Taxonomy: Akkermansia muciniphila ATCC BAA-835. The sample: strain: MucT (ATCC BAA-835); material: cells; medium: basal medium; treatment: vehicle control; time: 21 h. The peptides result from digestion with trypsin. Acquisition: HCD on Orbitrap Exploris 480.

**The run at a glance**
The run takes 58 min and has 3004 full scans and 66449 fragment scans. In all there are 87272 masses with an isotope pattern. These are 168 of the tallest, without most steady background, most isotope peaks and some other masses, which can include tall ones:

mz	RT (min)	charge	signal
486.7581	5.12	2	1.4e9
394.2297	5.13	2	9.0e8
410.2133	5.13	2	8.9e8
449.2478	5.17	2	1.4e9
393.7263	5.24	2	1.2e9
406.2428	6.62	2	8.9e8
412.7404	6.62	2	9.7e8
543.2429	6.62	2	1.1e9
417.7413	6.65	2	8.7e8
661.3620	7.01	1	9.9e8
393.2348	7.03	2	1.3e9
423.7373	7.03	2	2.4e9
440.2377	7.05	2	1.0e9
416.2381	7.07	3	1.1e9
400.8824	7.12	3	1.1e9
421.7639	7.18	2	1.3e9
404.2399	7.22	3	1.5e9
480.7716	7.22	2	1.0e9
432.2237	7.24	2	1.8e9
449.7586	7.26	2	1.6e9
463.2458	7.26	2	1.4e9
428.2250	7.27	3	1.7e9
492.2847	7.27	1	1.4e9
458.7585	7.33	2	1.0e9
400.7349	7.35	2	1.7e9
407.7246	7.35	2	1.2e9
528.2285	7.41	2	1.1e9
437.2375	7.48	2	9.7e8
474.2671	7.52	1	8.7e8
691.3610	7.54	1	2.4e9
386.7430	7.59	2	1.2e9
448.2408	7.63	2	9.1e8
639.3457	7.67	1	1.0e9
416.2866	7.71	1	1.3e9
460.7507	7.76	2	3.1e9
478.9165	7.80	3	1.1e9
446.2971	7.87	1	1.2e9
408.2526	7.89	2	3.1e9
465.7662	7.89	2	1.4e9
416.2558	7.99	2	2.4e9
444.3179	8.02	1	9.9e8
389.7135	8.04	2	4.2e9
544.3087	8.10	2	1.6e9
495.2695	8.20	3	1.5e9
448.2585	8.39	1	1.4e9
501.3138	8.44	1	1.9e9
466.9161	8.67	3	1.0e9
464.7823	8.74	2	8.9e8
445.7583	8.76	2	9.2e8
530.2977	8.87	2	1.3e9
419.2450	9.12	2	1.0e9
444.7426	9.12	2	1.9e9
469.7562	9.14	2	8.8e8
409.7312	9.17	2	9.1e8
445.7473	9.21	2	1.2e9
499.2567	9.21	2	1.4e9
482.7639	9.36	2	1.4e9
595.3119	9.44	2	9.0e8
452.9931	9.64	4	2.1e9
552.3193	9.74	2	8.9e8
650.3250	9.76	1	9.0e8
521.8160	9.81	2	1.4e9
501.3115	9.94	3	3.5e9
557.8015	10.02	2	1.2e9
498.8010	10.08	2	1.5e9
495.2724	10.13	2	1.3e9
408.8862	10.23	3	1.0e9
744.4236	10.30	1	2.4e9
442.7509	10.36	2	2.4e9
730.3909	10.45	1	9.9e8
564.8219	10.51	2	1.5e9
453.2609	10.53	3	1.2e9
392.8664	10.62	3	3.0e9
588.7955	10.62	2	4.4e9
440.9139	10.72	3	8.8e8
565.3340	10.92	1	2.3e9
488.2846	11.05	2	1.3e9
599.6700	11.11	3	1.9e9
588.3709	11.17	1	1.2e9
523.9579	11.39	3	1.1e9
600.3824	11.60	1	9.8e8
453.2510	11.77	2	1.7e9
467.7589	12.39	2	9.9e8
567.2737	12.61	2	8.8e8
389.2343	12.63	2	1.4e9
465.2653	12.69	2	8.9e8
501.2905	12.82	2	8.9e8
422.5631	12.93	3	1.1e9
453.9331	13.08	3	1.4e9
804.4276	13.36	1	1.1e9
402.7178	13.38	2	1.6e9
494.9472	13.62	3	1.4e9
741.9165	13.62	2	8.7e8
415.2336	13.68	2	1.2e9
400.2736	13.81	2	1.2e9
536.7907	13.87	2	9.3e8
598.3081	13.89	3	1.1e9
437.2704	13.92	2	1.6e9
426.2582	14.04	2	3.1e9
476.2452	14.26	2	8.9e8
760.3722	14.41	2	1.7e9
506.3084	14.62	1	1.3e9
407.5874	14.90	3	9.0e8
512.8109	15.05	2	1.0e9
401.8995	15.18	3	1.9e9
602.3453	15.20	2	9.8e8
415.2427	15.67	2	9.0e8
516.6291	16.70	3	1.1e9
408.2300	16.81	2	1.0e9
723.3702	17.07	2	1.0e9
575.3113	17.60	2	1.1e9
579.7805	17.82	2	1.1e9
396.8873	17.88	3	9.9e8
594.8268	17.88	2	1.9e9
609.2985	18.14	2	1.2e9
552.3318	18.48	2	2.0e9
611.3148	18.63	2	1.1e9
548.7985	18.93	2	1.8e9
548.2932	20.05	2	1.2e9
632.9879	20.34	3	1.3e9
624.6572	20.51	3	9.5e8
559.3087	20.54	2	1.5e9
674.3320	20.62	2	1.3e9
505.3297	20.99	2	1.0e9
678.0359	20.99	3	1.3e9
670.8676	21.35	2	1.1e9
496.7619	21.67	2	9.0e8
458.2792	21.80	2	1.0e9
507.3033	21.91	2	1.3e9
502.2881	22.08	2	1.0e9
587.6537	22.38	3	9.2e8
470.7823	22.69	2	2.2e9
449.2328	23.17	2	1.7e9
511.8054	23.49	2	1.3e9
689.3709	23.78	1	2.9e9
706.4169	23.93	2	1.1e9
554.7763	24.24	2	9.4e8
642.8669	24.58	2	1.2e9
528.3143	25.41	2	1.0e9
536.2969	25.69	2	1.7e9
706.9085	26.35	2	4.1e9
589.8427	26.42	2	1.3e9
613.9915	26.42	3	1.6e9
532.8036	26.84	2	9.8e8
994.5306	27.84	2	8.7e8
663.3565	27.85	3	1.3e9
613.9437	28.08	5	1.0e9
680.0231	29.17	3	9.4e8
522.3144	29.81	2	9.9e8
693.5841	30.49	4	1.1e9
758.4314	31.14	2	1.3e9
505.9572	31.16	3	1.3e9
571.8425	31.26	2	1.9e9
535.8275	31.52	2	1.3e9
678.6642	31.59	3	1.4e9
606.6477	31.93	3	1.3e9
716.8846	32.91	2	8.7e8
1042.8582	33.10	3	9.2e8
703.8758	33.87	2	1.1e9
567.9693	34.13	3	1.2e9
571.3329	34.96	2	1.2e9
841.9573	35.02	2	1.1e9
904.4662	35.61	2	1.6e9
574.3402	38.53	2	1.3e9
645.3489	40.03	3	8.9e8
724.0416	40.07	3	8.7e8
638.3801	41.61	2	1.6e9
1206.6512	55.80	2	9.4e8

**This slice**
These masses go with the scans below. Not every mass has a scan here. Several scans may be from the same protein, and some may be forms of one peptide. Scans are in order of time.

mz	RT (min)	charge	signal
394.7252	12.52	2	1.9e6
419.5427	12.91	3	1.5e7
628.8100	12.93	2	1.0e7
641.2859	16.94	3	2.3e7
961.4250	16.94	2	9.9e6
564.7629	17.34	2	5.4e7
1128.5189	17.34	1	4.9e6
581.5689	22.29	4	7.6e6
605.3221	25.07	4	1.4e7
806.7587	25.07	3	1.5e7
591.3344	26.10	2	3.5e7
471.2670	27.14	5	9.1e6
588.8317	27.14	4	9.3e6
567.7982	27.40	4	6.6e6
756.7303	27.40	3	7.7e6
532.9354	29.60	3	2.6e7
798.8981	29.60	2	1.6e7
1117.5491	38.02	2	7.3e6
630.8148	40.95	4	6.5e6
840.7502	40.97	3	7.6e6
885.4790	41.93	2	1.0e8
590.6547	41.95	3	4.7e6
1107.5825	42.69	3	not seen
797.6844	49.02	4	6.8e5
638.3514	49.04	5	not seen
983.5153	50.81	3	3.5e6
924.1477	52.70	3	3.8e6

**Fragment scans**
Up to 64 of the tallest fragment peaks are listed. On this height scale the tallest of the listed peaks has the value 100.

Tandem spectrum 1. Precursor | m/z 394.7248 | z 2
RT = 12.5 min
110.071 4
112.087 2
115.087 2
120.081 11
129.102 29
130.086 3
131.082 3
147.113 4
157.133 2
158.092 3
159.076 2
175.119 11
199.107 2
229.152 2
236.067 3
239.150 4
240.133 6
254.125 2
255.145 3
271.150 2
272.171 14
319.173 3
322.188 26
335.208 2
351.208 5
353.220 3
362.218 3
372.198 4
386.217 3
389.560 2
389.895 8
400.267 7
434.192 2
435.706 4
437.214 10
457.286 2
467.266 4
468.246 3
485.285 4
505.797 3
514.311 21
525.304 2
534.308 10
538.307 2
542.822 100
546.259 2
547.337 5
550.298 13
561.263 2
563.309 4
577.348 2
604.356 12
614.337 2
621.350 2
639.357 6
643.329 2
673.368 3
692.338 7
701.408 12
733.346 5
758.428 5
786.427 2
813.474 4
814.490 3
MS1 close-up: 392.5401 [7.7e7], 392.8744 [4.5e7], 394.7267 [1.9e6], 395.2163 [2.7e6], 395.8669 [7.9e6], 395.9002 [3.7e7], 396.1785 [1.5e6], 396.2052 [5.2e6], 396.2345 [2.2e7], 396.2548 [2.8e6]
Interpreted peaks: -
Proposed sequence: no peptide assigned

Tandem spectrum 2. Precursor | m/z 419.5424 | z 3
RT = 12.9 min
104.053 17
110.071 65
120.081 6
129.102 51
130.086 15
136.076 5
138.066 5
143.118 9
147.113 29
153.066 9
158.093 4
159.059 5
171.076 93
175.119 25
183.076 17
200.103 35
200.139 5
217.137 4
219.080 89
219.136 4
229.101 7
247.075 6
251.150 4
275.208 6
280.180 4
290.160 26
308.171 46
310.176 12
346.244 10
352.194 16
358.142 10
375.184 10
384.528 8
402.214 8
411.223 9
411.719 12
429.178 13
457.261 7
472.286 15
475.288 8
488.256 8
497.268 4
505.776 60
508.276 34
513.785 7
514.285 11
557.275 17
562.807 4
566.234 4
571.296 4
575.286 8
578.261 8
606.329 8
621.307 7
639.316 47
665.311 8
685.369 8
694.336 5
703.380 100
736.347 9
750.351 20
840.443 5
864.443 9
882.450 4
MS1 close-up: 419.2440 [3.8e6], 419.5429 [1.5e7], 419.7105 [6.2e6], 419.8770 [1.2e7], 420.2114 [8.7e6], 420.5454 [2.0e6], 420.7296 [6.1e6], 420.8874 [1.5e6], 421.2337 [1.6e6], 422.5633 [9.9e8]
Interpreted peaks: y6 (703.380); a2 (219.080); Imm-H (110.071); y9^2+ (505.776); y1-18 (129.102); int(GLH) (308.171); y1 (147.113); Imm-M (104.053); int(PMEAK) (557.275); y6^2+ (352.194); y1-17 (130.086); int(PMEA) (429.178); y7-18^2+ (411.719); int(PME) (358.142); y3 (346.244); y6-18 (685.369); y4 (475.288); y5 (606.329); int(PM) (229.101); y2 (275.208); b2 (247.075); y7 (840.443); int(AK) (200.139); int(LH) (251.150); y10^2+ (571.296); y9-17^2+ (497.268)
Proposed sequence: DMGLHPMEAKK (near certain, 99%)

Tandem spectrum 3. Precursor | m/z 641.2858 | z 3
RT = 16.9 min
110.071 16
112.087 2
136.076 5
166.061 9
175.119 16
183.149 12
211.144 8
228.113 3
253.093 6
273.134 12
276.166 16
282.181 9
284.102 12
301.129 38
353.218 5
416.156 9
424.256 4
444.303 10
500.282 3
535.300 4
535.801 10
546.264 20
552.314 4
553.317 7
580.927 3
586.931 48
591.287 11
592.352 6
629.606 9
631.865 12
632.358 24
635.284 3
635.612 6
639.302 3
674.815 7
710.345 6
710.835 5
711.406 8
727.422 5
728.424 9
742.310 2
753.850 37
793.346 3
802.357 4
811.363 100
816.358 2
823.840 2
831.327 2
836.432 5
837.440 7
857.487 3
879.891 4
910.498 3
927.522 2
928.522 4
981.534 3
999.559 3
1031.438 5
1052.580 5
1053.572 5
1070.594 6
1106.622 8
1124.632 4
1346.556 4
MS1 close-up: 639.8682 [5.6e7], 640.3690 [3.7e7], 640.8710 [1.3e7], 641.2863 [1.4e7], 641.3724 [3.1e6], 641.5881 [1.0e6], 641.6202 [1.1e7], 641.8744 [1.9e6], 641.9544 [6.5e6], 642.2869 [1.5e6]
Interpreted peaks: y15^2+ (811.363); y16^3+ (586.931); b2 (301.129); y14^2+ (753.850); y9^2+ (546.264); y1 (175.119); y2 (276.166); Imm-H (110.071); a2 (273.134); y4 (591.287); b3 (416.156); y12^2+ (674.815); int(HD) (253.093); precursor-17^3+ (635.612); Imm-Y (136.076); y15-18^2+ (802.357); y16^2+ (879.891); precursor-18^3+ (635.284); y6 (793.346); y11^2+ (639.302); Imm-R-17 (112.087); b8 (831.327); b15^2+ (823.840)
Proposed sequence: YHDSAAADAARSDWETR (near certain, 99%)

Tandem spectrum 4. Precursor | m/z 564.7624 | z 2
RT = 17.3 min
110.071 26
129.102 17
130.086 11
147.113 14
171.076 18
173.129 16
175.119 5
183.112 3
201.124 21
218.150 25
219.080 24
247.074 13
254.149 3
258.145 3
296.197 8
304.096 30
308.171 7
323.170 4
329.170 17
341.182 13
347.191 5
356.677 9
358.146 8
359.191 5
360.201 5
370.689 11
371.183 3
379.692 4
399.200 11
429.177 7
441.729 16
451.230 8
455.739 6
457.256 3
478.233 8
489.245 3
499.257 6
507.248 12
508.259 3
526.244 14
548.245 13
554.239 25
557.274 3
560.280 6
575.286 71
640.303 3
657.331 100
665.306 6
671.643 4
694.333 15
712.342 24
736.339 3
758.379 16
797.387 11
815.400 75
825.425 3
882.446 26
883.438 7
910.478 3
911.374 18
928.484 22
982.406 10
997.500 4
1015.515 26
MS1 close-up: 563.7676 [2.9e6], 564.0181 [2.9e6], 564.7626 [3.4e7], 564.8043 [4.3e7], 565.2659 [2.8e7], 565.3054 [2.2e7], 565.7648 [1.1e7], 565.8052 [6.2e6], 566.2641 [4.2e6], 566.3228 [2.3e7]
Relative to scan 2, the neutral mass is about 128.10 Da lighter. Recurring here: scan 2's b2 and y1. Moved by the same mass: that scan's y3 to 218.150 (y2 here), y4 to 347.191 (y3 here), y5 to 478.233 (y4 here), y6 to 575.286 (y5 here), y7 to 712.342 (y6 here).
Interpreted peaks: y5 (575.286); b3 (304.096); Imm-H (110.071); y8 (882.446); y2 (218.150); b5 (554.239); y6 (712.342); a2 (219.080); y2-17 (201.124); b8 (911.374); y1-18 (129.102); y8^2+ (441.729); y6-18 (694.333); y1 (147.113); a5 (526.244); b2 (247.074); y9^2+ (507.248); y1-17 (130.086); b9 (982.406); y6^2+ (356.677); y4 (478.233); int(PMEA) (429.177); int(GLH) (308.171); y3 (347.191); y5-18 (557.274); y7 (825.425)
Proposed sequence: DMGLHPMEAK (near certain, 99%)
Probably mixed in: ISIGTPAENAR, charge 2, m/z 564.80; its peaks: y1 (175.119); y3 (360.201); y5 (560.280); y6 (657.331); y7 (758.379); y8 (815.400); y9 (928.484); y10 (1015.515)

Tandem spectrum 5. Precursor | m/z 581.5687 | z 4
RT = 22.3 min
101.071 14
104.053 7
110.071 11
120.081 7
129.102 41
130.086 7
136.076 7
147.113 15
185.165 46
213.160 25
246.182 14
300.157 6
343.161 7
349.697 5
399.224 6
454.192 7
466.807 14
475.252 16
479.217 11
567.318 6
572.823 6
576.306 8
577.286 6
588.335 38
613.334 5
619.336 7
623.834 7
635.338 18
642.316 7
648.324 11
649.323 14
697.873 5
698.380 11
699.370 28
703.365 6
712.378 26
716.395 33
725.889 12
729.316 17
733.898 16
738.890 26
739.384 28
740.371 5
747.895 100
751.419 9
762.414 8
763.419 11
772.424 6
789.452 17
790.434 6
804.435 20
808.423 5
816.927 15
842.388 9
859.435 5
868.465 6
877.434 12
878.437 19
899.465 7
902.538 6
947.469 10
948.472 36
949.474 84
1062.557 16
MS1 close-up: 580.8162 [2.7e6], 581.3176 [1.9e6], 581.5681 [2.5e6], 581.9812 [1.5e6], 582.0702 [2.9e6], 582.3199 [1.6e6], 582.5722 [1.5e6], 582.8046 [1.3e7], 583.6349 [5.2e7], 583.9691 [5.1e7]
Interpreted peaks: b14^2+ (747.895); y1-18 (129.102); y5 (588.335); y6 (716.395); y6-17 (699.370); b14-17^2+ (739.384); b14-18^2+ (738.890); b13^2+ (712.378); b15^2+ (804.435); b11^2+ (635.338); y4 (475.252); y1 (147.113); y2 (246.182); Imm-Q (101.071); y6-18 (698.380); Imm-H (110.071); b10-17^2+ (576.306); y1-17 (130.086); Imm-F (120.081); int(LND) (343.161); b13-18^2+ (703.365); b16^2+ (868.465); y6-18^2+ (349.697)
Proposed sequence: SNGVLRKEHFTPGAIQLNDVK (very likely, 90%)
Probably mixed in: VLADLAVSDEK, charge 2, m/z 580.31; its peaks: b2 (213.160); b4 (399.224); y5 (577.286); y6 (648.324); y9 (947.469)

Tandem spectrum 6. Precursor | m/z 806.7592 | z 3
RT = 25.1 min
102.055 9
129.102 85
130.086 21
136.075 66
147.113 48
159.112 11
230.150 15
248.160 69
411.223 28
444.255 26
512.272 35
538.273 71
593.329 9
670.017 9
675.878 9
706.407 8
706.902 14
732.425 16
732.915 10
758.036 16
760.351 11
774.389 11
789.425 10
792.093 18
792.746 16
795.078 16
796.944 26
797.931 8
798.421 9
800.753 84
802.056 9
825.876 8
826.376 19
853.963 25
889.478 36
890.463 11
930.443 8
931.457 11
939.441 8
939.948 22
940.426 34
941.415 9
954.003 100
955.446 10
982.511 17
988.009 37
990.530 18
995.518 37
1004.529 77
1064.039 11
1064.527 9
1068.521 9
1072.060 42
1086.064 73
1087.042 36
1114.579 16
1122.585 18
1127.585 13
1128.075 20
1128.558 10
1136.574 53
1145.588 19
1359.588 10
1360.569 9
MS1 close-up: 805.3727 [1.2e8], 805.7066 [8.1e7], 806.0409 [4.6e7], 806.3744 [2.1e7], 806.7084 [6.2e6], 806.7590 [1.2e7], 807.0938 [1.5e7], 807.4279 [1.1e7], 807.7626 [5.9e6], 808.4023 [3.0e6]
Interpreted peaks: b17^2+ (954.003); y1-18 (129.102); precursor-18^3+ (800.753); b18^2+ (1004.529); b19^2+ (1086.064); y2 (248.160); Imm-Y (136.075); b20^2+ (1136.574); y1 (147.113); b18-18^2+ (995.518); y17^2+ (988.009); b16^2+ (889.478); y4 (512.272); y3 (411.223); b14^2+ (796.944); b4 (444.255); b15^2+ (853.963); y1-17 (130.086); b20-17^2+ (1128.075); b13^2+ (732.425); y2-18 (230.150); b20-18^2+ (1127.585); a2 (159.112); b12^2+ (675.878); y9 (1068.521); Imm-E (102.055)
Proposed sequence: SVTRPPLSREQVLENAETYTK (near certain, 99%)

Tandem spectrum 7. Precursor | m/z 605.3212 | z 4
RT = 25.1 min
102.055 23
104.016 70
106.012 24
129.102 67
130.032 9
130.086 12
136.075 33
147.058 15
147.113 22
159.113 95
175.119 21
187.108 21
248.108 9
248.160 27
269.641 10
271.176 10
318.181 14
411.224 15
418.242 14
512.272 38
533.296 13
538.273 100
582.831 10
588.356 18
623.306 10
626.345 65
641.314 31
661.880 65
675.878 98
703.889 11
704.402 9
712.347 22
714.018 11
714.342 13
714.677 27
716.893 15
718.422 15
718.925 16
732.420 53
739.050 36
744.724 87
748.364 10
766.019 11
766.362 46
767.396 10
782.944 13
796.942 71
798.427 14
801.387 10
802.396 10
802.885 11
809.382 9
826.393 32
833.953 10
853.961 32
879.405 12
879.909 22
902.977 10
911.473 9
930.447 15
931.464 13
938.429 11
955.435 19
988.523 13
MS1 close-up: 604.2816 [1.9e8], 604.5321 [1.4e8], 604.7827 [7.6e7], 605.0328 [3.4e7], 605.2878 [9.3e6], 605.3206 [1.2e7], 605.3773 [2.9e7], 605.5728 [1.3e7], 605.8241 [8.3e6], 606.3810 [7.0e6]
Same neutral mass as scan 6, at another charge and at about the same time. Recurring here: that scan's b12^2+, b13^2+, b14^2+, b15^2+, y1, y2, y3 and y4.
Interpreted peaks: b12^2+ (675.878); a2 (159.113); y19^3+ (744.724); b14^2+ (796.942); y1-18 (129.102); b11^2+ (626.345); b13^2+ (732.420); y4 (512.272); Imm-Y (136.075); b15^2+ (853.961); y7 (826.393); y5 (641.314); y2 (248.160); Imm-E (102.055); y6 (712.347); y1 (147.113); b2 (187.108); y8 (955.435); y3 (411.224); y1-17 (130.086); y5-18 (623.306)
Proposed sequence: SVTRPPLSREQVLENAETYTK (near certain, 99%)

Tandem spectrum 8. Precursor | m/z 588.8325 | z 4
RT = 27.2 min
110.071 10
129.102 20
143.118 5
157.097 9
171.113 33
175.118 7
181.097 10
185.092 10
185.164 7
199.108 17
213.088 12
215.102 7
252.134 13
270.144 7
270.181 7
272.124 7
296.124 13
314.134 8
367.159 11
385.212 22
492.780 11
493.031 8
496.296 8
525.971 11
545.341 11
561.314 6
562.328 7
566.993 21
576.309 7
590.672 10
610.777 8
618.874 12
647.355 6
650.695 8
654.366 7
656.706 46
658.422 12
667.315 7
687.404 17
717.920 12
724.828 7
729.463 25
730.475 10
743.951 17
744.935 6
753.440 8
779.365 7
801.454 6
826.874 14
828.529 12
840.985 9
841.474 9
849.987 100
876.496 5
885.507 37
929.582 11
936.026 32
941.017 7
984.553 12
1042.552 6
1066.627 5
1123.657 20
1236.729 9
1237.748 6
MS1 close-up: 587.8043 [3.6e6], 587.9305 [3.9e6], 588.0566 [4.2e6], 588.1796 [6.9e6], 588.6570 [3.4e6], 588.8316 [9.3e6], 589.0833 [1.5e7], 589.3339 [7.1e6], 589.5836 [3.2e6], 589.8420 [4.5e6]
Interpreted peaks: y15^2+ (849.987); y18^3+ (656.706); y16^2+ (885.507); b2 (171.113); y17^2+ (936.026); y6 (729.463); b4 (385.212); y15^3+ (566.993); int(GV-28) (129.102); y10 (1123.657); int(PT) (199.108); y12^2+ (687.404); y13^2+ (743.951); int(DPT-18) (296.124); int(PTA-18) (252.134); y18^2+ (984.553); y7 (828.529); y5 (658.422); int(DP) (213.088); y11^2+ (618.874); y8 (929.582); y4 (545.341); int(PT-18) (181.097); y16^3+ (590.672); Imm-H (110.071); int(DP-28) (185.092); y15-18^2+ (840.985); y15-17^2+ (841.474); y11 (1236.729); int(GV) (157.097); int(DPT) (314.134); y13^3+ (496.296); b3 (270.181); int(GVD) (272.124); y1 (175.118); int(PDIHL) (576.309); int(PTA) (270.144); int(VD) (215.102); y10^2+ (562.328); y14^2+ (801.454); y16-18^2+ (876.496); a2 (143.118); y9 (1066.627)
Proposed sequence: LGVDPTAPDIHLGHTVAIEKLR (near certain, 99%)

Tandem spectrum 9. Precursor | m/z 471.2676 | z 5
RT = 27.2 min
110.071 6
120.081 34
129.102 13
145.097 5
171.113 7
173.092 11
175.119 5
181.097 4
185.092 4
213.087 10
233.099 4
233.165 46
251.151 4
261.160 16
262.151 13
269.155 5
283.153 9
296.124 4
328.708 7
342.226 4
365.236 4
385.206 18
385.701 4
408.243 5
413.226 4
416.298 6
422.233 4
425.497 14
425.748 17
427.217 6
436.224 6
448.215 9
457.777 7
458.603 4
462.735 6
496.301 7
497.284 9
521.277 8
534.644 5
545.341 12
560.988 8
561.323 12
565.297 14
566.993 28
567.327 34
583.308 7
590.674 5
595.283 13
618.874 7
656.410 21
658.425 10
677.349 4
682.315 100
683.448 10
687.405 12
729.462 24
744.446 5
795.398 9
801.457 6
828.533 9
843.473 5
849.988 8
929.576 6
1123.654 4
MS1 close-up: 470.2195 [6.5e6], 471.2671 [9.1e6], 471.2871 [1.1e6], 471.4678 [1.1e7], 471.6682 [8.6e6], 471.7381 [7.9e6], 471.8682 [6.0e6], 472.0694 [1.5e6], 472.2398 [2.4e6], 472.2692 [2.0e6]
The same neutral mass as scan 8, at another charge and at about the same time. Recurring here: that scan's y10, y11^2+, y12^2+, y13^3+, y14^2+, y15^2+, y15^3+ and y16^3+.
Interpreted peaks: y15^3+ 13C (567.327); y15^3+ (566.993); y6 (729.462); b4 (385.206); b6-18 (565.297); y4 (545.341); y12^2+ (687.405); y5 (658.425); y7 (828.533); y15^2+ (849.988); y13^3+ (496.301); b2 (171.113); y11^2+ (618.874); b6 (583.308); y14^2+ (801.457); Imm-H (110.071); y3 (416.298); y8 (929.576); y1 (175.119); y16^3+ (590.674); y14^3+ (534.644); y12^3+ (458.603); y6^2+ (365.236); y10 (1123.654)
Proposed sequence: LGVDPTAPDIHLGHTVAIEKLR (near certain, 99%)
Probably mixed in: FLSFADSR, charge 2, m/z 471.74; its peaks: b2 (261.160); y2 (262.151); y4 (448.215); y5 (595.283); y6 (682.315); y7 (795.398)

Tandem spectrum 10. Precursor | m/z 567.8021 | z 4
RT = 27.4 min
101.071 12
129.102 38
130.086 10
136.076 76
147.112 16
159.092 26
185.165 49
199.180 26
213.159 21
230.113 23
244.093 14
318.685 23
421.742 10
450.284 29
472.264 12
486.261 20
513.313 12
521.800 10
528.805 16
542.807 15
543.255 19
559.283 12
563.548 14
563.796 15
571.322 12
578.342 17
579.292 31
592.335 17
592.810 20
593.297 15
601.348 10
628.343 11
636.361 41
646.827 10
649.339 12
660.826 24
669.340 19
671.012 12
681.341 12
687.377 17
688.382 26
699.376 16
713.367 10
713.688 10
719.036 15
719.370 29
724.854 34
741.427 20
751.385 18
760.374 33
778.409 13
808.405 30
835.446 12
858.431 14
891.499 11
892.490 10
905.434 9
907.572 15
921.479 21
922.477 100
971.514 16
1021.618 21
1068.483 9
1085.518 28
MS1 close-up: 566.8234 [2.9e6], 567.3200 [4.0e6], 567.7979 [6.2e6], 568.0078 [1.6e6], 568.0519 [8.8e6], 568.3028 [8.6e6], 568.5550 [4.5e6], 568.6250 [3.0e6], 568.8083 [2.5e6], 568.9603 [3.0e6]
Interpreted peaks: Imm-Y (136.076); y4 (636.361); y1-18 (129.102); y6 (808.405); y17^3+ 13C (719.370); y3 (450.284); y8 (1085.518); Imm-W (159.092); a2 (199.180); y4^2+ (318.685); b8^2+ (486.261); b6 (741.427); y8^2+ (543.255); y5 (751.385); b10^2+ (592.335); b8 (971.514); y1 (147.112); b9^2+ (542.807); precursor-17^4+ 13C (563.796); y17^3+ (719.036); precursor-17^4+ (563.548); y10^2+ (649.339); y16^3+ (681.341); b7^2+ (421.742); y1-17 (130.086); y8-17 (1068.483); y7-17 (905.434)
Proposed sequence: ILDRDKTEIVYNGDWFRK (near certain, 99%)

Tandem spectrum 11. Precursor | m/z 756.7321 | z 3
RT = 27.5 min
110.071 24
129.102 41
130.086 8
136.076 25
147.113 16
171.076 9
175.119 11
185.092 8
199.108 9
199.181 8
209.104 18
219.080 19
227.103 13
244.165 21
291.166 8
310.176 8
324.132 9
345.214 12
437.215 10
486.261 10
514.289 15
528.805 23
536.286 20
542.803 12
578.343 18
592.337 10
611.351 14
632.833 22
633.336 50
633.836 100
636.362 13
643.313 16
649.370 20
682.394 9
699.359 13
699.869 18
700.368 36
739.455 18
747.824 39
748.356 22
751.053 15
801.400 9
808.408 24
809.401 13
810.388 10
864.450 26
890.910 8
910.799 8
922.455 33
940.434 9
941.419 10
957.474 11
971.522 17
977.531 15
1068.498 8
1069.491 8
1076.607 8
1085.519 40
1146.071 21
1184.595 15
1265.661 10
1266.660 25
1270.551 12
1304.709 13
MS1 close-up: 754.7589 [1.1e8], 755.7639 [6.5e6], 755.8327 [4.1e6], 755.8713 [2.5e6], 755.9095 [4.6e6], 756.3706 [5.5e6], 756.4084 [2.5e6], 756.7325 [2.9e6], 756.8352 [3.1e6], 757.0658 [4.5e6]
The same neutral mass as scan 10, in a different charge state and at about the same time. The peaks in common include that scan's b8, b8^2+, b9^2+, b10^2+, y1, y4, y6 and y8.
Interpreted peaks: y1-18 (129.102); y8 (1085.519); y7 (922.455); Imm-Y (136.076); y6 (808.408); b8 (971.522); y1 (147.113); precursor-17^3+ (751.053); y9 (1184.595); y4 (636.362); b9^2+ (542.803); b10^2+ (592.337); b8^2+ (486.261); a2 (199.181); y1-17 (130.086); y8-17 (1068.498); y4-17^2+ (310.176)
Proposed sequence: ILDRDKTEIVYNGDWFRK (very likely, 90%)
Probably mixed in: HADLVLPGVTYAEK, charge 2, m/z 756.91; its peaks: b2 (209.104); b3 (324.132); b4 (437.215); b5 (536.286); b6 (649.370); y8 (864.450); y9 (977.531); y12 (1304.709)

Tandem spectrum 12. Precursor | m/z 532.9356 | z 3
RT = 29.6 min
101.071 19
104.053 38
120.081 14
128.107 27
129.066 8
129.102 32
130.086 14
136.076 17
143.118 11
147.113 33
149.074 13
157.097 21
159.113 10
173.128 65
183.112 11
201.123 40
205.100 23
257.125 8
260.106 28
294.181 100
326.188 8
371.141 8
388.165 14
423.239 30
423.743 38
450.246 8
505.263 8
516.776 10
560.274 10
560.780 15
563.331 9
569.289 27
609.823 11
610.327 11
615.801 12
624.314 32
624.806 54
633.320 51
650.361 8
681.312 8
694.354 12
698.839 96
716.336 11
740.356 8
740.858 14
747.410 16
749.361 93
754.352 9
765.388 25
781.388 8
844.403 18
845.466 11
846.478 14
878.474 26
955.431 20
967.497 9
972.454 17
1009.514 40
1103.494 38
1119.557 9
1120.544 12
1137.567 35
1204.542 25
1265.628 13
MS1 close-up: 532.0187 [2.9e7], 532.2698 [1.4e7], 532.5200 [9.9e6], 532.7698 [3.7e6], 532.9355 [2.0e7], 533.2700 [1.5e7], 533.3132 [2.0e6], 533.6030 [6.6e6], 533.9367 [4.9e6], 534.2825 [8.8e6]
Interpreted peaks: y2 (294.181); y11^2+ (698.839); y12^2+ (749.361); a2 (173.128); y10-17^2+ (624.806); y10^2+ (633.320); y8 (1009.514); b2 (201.123); Imm-M (104.053); y9 (1137.567); y1 (147.113); y10-18^2+ (624.314); y1-18 (129.102); int(MQ) (260.106); y9^2+ (569.289); y7 (878.474); y6 (765.388); Imm-Q (101.071); y9-17^2+ (560.780); int(MQQ) (388.165); y12-18^2+ 13C (740.858); Imm-F (120.081); y1-17 (130.086); y10 (1265.628); y5 (694.354); y9-17 (1120.544); b2-18 (183.112); y9-18 (1119.557); y8^2+ (505.263); y12-18^2+ (740.356); int(QQ) (257.125)
Proposed sequence: VTMQQMLAREDFK (near certain, 99%)

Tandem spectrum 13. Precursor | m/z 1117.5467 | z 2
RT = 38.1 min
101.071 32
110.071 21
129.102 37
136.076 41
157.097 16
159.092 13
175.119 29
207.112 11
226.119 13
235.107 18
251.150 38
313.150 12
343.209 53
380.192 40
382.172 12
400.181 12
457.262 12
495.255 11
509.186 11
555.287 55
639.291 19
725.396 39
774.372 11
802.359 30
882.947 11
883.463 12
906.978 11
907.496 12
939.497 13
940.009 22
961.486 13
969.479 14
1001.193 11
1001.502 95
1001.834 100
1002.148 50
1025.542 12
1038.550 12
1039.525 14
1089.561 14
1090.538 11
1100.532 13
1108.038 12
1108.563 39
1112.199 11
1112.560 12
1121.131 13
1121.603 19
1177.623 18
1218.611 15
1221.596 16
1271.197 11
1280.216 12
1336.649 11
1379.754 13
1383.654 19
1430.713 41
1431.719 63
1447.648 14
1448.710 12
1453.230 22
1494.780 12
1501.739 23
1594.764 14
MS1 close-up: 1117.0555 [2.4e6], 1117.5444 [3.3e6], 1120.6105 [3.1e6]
Interpreted peaks: y12 13C (1431.719); y12 (1430.713); Imm-Y (136.076); b3 (380.192); b2 (251.150); Imm-Q (101.071); b6 (802.359); y1 (175.119); Imm-H (110.071); b5 (639.291); Imm-W (159.092)
Proposed sequence: LHEMQYPIMQGWDSVEIR selected as M+2 (likely, 65%); alternatively something unlisted (long shot, 35%)

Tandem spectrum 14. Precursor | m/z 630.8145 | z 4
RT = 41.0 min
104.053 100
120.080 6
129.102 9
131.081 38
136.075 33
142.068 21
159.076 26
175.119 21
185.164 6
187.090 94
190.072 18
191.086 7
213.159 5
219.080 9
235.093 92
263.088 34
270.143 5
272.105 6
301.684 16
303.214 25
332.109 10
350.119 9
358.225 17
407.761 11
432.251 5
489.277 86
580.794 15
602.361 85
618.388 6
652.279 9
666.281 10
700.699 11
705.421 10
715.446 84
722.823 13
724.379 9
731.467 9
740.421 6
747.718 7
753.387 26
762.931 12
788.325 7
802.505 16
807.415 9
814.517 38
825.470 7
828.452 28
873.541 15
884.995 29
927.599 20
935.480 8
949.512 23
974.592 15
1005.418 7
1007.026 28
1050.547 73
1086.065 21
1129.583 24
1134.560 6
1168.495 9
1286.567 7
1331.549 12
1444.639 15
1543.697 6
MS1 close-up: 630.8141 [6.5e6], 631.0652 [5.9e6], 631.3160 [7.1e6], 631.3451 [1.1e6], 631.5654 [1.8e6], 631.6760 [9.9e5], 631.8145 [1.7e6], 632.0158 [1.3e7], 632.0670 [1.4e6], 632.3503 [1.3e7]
Interpreted peaks: Imm-M (104.053); a2 (235.093); y4 (489.277); y5 (602.361); y6 (715.446); y17^2+ (1050.547); y7 (814.517); int(SA-28) (131.081); b2 (263.088); Imm-Y (136.075); y14^2+ (884.995); y16^2+ (1007.026); y13^2+ (828.452); int(SA) (159.076); y19^3+ (753.387); y2 (303.214); y19^2+ (1129.583); y15^2+ (949.512); y1 (175.119); y18^2+ (1086.065); y8 (927.599); y6^2+ (358.225); y5^2+ (301.684); y12^2+ (762.931); y17^3+ (700.699); y7^2+ (407.761); b3-18 (332.109); y11^2+ (705.421); b3 (350.119); y18^3+ (724.379); int(MS) (219.080); b13-18^2+ (788.325); int(MS-28) (191.086); int(LV-28) (185.164); y3 (432.251); int(LV) (213.159)
Proposed sequence: MMSASDELMDRYYLVLLGEKR (near certain, 99%)

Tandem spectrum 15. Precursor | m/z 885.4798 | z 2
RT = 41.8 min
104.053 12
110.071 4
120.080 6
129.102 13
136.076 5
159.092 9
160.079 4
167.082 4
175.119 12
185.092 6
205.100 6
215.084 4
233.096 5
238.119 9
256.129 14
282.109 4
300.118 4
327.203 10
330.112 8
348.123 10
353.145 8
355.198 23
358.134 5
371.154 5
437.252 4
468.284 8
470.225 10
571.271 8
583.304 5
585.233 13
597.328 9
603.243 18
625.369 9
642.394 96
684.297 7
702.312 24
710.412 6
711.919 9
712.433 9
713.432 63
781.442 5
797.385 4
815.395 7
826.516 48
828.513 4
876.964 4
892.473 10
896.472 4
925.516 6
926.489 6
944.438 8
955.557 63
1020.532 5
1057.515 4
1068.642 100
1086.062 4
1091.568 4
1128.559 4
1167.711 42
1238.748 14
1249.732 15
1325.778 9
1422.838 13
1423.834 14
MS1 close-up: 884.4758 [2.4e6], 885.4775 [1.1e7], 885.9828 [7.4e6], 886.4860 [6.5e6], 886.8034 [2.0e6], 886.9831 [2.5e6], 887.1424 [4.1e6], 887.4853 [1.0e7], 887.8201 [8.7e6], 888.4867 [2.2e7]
Interpreted peaks: y10 (1068.642); y6 (642.394); y7 (713.432); y9 (955.557); y8 (826.516); y11 (1167.711); b7 (702.312); int(PSAV) (355.198); b6 (603.243); y14 13C (1423.834); int(PSA) (256.129); y12 (1238.748); b6-18 (585.233); y14 (1422.838); Imm-M (104.053); y1 (175.119); b3 (348.123); int(PSA-18) (238.119); y6-17 (625.369); int(PSAVLE) (597.328); y13 (1325.778); y14^2+ (711.919); b3-18 (330.112); int(PSAVL) (468.284); b9 (944.438); b8 (815.395); b7-18 (684.297); int(PS) (185.092); a2 (205.100); int(DPSA) (371.154); b2 (233.096); int(DPS-18) (282.109); precursor-17^2+ (876.964); b10 (1057.515); b8-18 (797.385); int(DPS) (300.118); b11 (1128.559); b2-18 (215.084); int(PS-18) (167.082)
Proposed sequence: MTDPSAVLELAPGSILR (near certain, 99%)
Probably mixed in: DGQGYPVKFLIDYVR, charge 2, m/z 885.47; its peaks: b4 (358.134); y3 (437.252); y7 (925.516); y10 (1249.732)

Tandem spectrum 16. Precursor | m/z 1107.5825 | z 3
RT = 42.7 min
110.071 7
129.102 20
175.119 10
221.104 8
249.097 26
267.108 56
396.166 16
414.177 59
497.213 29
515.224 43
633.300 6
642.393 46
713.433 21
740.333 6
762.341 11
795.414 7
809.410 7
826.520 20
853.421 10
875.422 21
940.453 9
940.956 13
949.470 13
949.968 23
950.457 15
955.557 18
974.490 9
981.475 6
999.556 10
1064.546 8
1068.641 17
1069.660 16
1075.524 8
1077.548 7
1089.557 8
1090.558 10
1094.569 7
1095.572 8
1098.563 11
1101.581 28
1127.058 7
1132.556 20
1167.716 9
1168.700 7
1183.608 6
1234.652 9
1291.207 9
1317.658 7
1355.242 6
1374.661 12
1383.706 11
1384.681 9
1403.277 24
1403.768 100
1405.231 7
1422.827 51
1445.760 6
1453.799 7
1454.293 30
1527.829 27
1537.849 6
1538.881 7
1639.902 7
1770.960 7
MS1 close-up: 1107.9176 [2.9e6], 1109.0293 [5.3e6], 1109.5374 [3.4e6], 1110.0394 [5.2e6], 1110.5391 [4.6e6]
Interpreted peaks: -
Proposed sequence: no reliable match

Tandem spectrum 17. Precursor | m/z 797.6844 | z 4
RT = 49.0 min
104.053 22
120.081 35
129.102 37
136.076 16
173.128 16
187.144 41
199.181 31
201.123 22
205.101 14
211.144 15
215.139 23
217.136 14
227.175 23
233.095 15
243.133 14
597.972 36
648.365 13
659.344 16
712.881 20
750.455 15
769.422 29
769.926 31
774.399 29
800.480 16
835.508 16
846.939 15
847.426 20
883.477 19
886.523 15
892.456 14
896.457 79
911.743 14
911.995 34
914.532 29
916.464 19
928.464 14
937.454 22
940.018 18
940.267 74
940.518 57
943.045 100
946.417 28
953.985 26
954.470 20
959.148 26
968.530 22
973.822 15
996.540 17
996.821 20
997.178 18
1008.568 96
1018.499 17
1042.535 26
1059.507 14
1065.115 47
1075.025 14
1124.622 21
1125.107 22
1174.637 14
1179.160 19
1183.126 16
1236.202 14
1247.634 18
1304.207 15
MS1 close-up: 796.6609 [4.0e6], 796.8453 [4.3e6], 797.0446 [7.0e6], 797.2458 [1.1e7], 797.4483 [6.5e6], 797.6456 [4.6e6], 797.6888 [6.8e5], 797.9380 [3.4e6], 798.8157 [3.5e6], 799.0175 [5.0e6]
Interpreted peaks: y17^2+ (943.045); y18^2+ (1008.568); y19^2+ (1065.115); y1-18 (129.102); y16^2+ (914.532); b8 (946.417); Imm-M (104.053); y21^2+ (1179.160); y14^2+ (835.508); b2 (233.095); y12^2+ (750.455); b9 (1059.507); a2 (205.101)
Proposed sequence: MTIDEQLDILMGGTAVVISREELKERLK (very likely, 90%)

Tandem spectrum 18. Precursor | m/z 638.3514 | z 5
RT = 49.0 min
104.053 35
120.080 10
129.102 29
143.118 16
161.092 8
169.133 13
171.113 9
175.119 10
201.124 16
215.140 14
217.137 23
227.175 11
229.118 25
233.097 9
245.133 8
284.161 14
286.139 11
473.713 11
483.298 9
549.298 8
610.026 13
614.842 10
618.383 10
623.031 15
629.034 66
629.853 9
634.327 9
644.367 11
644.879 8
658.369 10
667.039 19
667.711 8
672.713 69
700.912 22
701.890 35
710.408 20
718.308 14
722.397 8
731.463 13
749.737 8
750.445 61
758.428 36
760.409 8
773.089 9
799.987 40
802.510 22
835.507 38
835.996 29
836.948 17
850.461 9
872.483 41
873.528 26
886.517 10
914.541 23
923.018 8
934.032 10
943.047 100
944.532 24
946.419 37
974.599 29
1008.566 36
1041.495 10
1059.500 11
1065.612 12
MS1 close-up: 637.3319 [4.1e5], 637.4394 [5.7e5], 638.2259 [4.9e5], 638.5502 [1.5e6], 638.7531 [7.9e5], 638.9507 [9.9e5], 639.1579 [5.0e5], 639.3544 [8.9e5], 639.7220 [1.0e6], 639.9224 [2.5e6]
Same neutral mass as scan 17, at another charge and at about the same time. Shared peaks include that scan's b2, b8, b9, y12^2+, y14^2+, y16^2+, y17^2+ and y18^2+.
Interpreted peaks: y17^2+ (943.047); y18^3+ (672.713); y17^3+ (629.034); y12^2+ (750.445); y13^2+ (799.987); y14^2+ (835.507); b8 (946.419); y18^2+ (1008.566); Imm-M (104.053); y1-18 (129.102); int(ID) (229.118); int(LM-28) (217.137); y16^2+ (914.541); y11^2+ (700.912); y19^3+ (710.408); int(IS) (201.124); int(AV-28) (143.118); int(TI) (215.140); b6 (718.308); y16^3+ (610.026); y10^2+ (644.367); b9 (1059.500); int(IL) (227.175); y17-18^2+ (934.032); b9-18 (1041.495); int(AV) (171.113); b2 (233.097); int(LM) (245.133)
Proposed sequence: MTIDEQLDILMGGTAVVISREELKERLK (very likely, 90%)

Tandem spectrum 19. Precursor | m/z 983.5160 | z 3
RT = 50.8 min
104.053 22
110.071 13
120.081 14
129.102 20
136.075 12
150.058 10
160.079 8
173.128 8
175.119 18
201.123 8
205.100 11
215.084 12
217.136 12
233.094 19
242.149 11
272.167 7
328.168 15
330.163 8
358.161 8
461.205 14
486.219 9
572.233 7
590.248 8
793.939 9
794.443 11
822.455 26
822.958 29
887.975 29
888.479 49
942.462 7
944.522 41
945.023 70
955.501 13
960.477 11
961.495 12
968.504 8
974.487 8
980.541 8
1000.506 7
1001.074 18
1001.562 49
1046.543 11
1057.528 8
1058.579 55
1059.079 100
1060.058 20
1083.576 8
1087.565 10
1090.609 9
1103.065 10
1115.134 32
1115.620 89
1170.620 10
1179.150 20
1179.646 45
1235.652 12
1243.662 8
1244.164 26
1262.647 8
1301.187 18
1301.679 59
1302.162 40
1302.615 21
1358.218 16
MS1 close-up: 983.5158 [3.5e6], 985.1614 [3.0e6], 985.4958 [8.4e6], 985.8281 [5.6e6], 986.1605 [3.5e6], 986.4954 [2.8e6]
Interpreted peaks: y19^2+ 13C (1059.079); y17^2+ 13C (945.023); y23^2+ 13C (1301.679); y19^2+ (1058.579); y16^2+ 13C (888.479); y21^2+ 13C (1179.646); y17^2+ (944.522); y20^2+ (1115.134); y16^2+ (887.975); y15^2+ 13C (822.958); y22^2+ 13C (1244.164); y15^2+ (822.455); Imm-M (104.053); y21^2+ (1179.150); b2 (233.094); y18^2+ (1001.074); y23^2+ (1301.187); y1 (175.119); b3-18 (328.168); b4 (461.205); b2-18 (215.084); y8 (1046.543); y14^2+ 13C (794.443); a2 (205.100); y21-17^2+ (1170.620); y14^2+ (793.939); int(IDEQ) (486.219); y22^2+ (1243.662); int(IDE) (358.161); b5 (590.248); int(TID) (330.163); b5-18 (572.233)
Proposed sequence: MTIDEQLDILMGGTAVVISREELKER selected as M+2 (likely, 80%); alternatively MTIDEQ(deam)LDILMGGTAVVISREELKER selected as M+1 (long shot, 20%)
Either deamidation, or the instrument picked a heavier isotope.

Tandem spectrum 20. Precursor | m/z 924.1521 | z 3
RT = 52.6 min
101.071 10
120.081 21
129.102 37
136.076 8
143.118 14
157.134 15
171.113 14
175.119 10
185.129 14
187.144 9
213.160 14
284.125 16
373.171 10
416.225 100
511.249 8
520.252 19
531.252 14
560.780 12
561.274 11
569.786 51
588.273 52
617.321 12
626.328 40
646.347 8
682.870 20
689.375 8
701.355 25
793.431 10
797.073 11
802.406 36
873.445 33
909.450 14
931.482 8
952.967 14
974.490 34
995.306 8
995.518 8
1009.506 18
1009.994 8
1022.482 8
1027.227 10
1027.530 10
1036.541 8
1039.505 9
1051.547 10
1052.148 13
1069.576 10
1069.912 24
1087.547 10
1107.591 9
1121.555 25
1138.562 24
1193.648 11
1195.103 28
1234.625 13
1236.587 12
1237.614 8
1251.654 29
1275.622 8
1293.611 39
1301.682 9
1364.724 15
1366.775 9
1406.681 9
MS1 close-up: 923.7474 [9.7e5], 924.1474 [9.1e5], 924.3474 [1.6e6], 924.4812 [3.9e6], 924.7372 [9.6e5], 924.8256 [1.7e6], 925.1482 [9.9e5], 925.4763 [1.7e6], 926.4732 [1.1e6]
Interpreted peaks: y4 (416.225); y6 (588.273); b10^2+ (569.786); b11^2+ (626.328); y13 (1293.611); y8 (802.406); y10 (974.490); y9 (873.445); b11 (1251.654); y11 (1121.555); y7 (701.355); b10 (1138.562); Imm-F (120.081); b12^2+ (682.870); b9^2+ (520.252); b12 (1364.724); int(LG) (171.113); int(VL) (213.160); int(LG-28) (143.118); y5 (531.252); b11-17 (1234.625); y12 (1236.587); b10-18^2+ (560.780); b11-18^2+ (617.321); y1 (175.119); a1 (101.071); b9 (1039.505); y14 (1406.681); b9-18^2+ (511.249); b9-17 (1022.482)
Proposed sequence: QFQELGHQAVLLIGDFTATIGDPSGR (very likely, 90%)

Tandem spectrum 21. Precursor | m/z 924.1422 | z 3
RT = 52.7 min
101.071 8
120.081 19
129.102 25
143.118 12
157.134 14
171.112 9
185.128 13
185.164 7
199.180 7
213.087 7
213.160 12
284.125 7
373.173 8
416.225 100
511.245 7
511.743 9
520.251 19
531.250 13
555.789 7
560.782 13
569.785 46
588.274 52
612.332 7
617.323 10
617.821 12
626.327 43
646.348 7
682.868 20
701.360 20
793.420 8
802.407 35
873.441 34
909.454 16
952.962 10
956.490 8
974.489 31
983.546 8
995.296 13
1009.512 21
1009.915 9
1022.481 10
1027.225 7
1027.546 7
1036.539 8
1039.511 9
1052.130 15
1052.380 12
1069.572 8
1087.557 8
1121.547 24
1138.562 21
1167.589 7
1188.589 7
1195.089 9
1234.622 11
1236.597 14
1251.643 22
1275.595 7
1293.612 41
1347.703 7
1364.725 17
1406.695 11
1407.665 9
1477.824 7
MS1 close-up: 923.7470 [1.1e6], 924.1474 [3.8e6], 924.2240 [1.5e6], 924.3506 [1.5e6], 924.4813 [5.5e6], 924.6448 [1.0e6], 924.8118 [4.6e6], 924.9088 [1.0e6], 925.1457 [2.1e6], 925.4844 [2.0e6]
Same precursor as scan 20 and at about the same time. The peaks in common include that scan's y7, y8, y9, y10, y11, y12, y13 and y14.
Interpreted peaks: y4 (416.225); y6 (588.274); b10^2+ (569.785); b11^2+ (626.327); y13 (1293.612); y8 (802.407); y9 (873.441); y10 (974.489); y11 (1121.547); b11 (1251.643); b10 (1138.562); y7 (701.360); b12^2+ (682.868); Imm-F (120.081); b9^2+ (520.251); b12 (1364.725); y12 (1236.597); y5 (531.250); b10-18^2+ (560.782); int(LG-28) (143.118); b11-17^2+ (617.821); int(VL) (213.160); b11-17 (1234.622); y14 (1406.695); b11-18^2+ (617.323); b9-17 (1022.481); int(LG) (171.112); b9 (1039.511); b9-17^2+ (511.743); a1 (101.071); y10-18 (956.490); b9-18^2+ (511.245); int(VL-28) (185.164); b12-17 (1347.703); y13-18 (1275.595); b13 (1477.824); int(DP) (213.087)
Proposed sequence: QFQELGHQAVLLIGDFTATIGDPSGR (near certain, 99%)

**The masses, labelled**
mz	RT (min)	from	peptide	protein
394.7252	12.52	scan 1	not assigned	-
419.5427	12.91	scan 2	DMGLHPMEAKK	Tyrosine--tRNA ligase (B2ULU0)
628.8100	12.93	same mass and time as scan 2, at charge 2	DMGLHPMEAKK	Tyrosine--tRNA ligase (B2ULU0)
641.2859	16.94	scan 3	YHDSAAADAARSDWETR	Tyrosine--tRNA ligase (B2ULU0)
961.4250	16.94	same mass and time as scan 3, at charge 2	YHDSAAADAARSDWETR	Tyrosine--tRNA ligase (B2ULU0)
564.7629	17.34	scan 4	DMGLHPMEAK	Tyrosine--tRNA ligase (B2ULU0)
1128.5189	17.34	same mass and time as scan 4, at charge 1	DMGLHPMEAK	Tyrosine--tRNA ligase (B2ULU0)
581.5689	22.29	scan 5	SNGVLRKEHFTPGAIQLNDVK	Tyrosine--tRNA ligase (B2ULU0)
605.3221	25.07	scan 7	SVTRPPLSREQVLENAETYTK	Tyrosine--tRNA ligase (B2ULU0)
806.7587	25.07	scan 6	SVTRPPLSREQVLENAETYTK	Tyrosine--tRNA ligase (B2ULU0)
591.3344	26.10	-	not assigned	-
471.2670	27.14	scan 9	LGVDPTAPDIHLGHTVAIEKLR	Tyrosine--tRNA ligase (B2ULU0)
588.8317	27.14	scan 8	LGVDPTAPDIHLGHTVAIEKLR	Tyrosine--tRNA ligase (B2ULU0)
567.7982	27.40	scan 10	ILDRDKTEIVYNGDWFRK	Tyrosine--tRNA ligase (B2ULU0)
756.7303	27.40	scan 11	ILDRDKTEIVYNGDWFRK	Tyrosine--tRNA ligase (B2ULU0)
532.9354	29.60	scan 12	VTMQQMLAREDFK	Tyrosine--tRNA ligase (B2ULU0)
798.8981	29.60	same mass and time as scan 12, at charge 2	VTMQQMLAREDFK	Tyrosine--tRNA ligase (B2ULU0)
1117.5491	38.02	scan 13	LHEMQYPIMQGWDSVEIR selected as M+2 (uncertain)	Tyrosine--tRNA ligase (B2ULU0), if the peptide is right
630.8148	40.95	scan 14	MMSASDELMDRYYLVLLGEKR	Tyrosine--tRNA ligase (B2ULU0)
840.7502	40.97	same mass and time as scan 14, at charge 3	MMSASDELMDRYYLVLLGEKR	Tyrosine--tRNA ligase (B2ULU0)
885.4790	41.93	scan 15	MTDPSAVLELAPGSILR	Tyrosine--tRNA ligase (B2ULU0)
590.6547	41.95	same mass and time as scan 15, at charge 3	MTDPSAVLELAPGSILR	Tyrosine--tRNA ligase (B2ULU0)
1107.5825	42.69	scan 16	not assigned	-
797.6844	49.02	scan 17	MTIDEQLDILMGGTAVVISREELKERLK	Tyrosine--tRNA ligase (B2ULU0)
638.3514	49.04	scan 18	MTIDEQLDILMGGTAVVISREELKERLK	Tyrosine--tRNA ligase (B2ULU0)
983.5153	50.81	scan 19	MTIDEQLDILMGGTAVVISREELKER selected as M+2 (uncertain)	Tyrosine--tRNA ligase (B2ULU0)
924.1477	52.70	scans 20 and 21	QFQELGHQAVLLIGDFTATIGDPSGR	Tyrosine--tRNA ligase (B2ULU0)

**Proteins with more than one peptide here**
- Scans 2, 3, 4, 5, 6, 7, 8, 9, 10, 11, 12, 14, 15, 17, 18, 19, 20 and 21: 13 peptides of Tyrosine--tRNA ligase (Amuc_0140, B2ULU0). These scans cover residues 1-28, 37-105, 110-127, 140-152, 247-278, 288-304 and 346-383 of its 393 residues. Scan 13 may belong here too.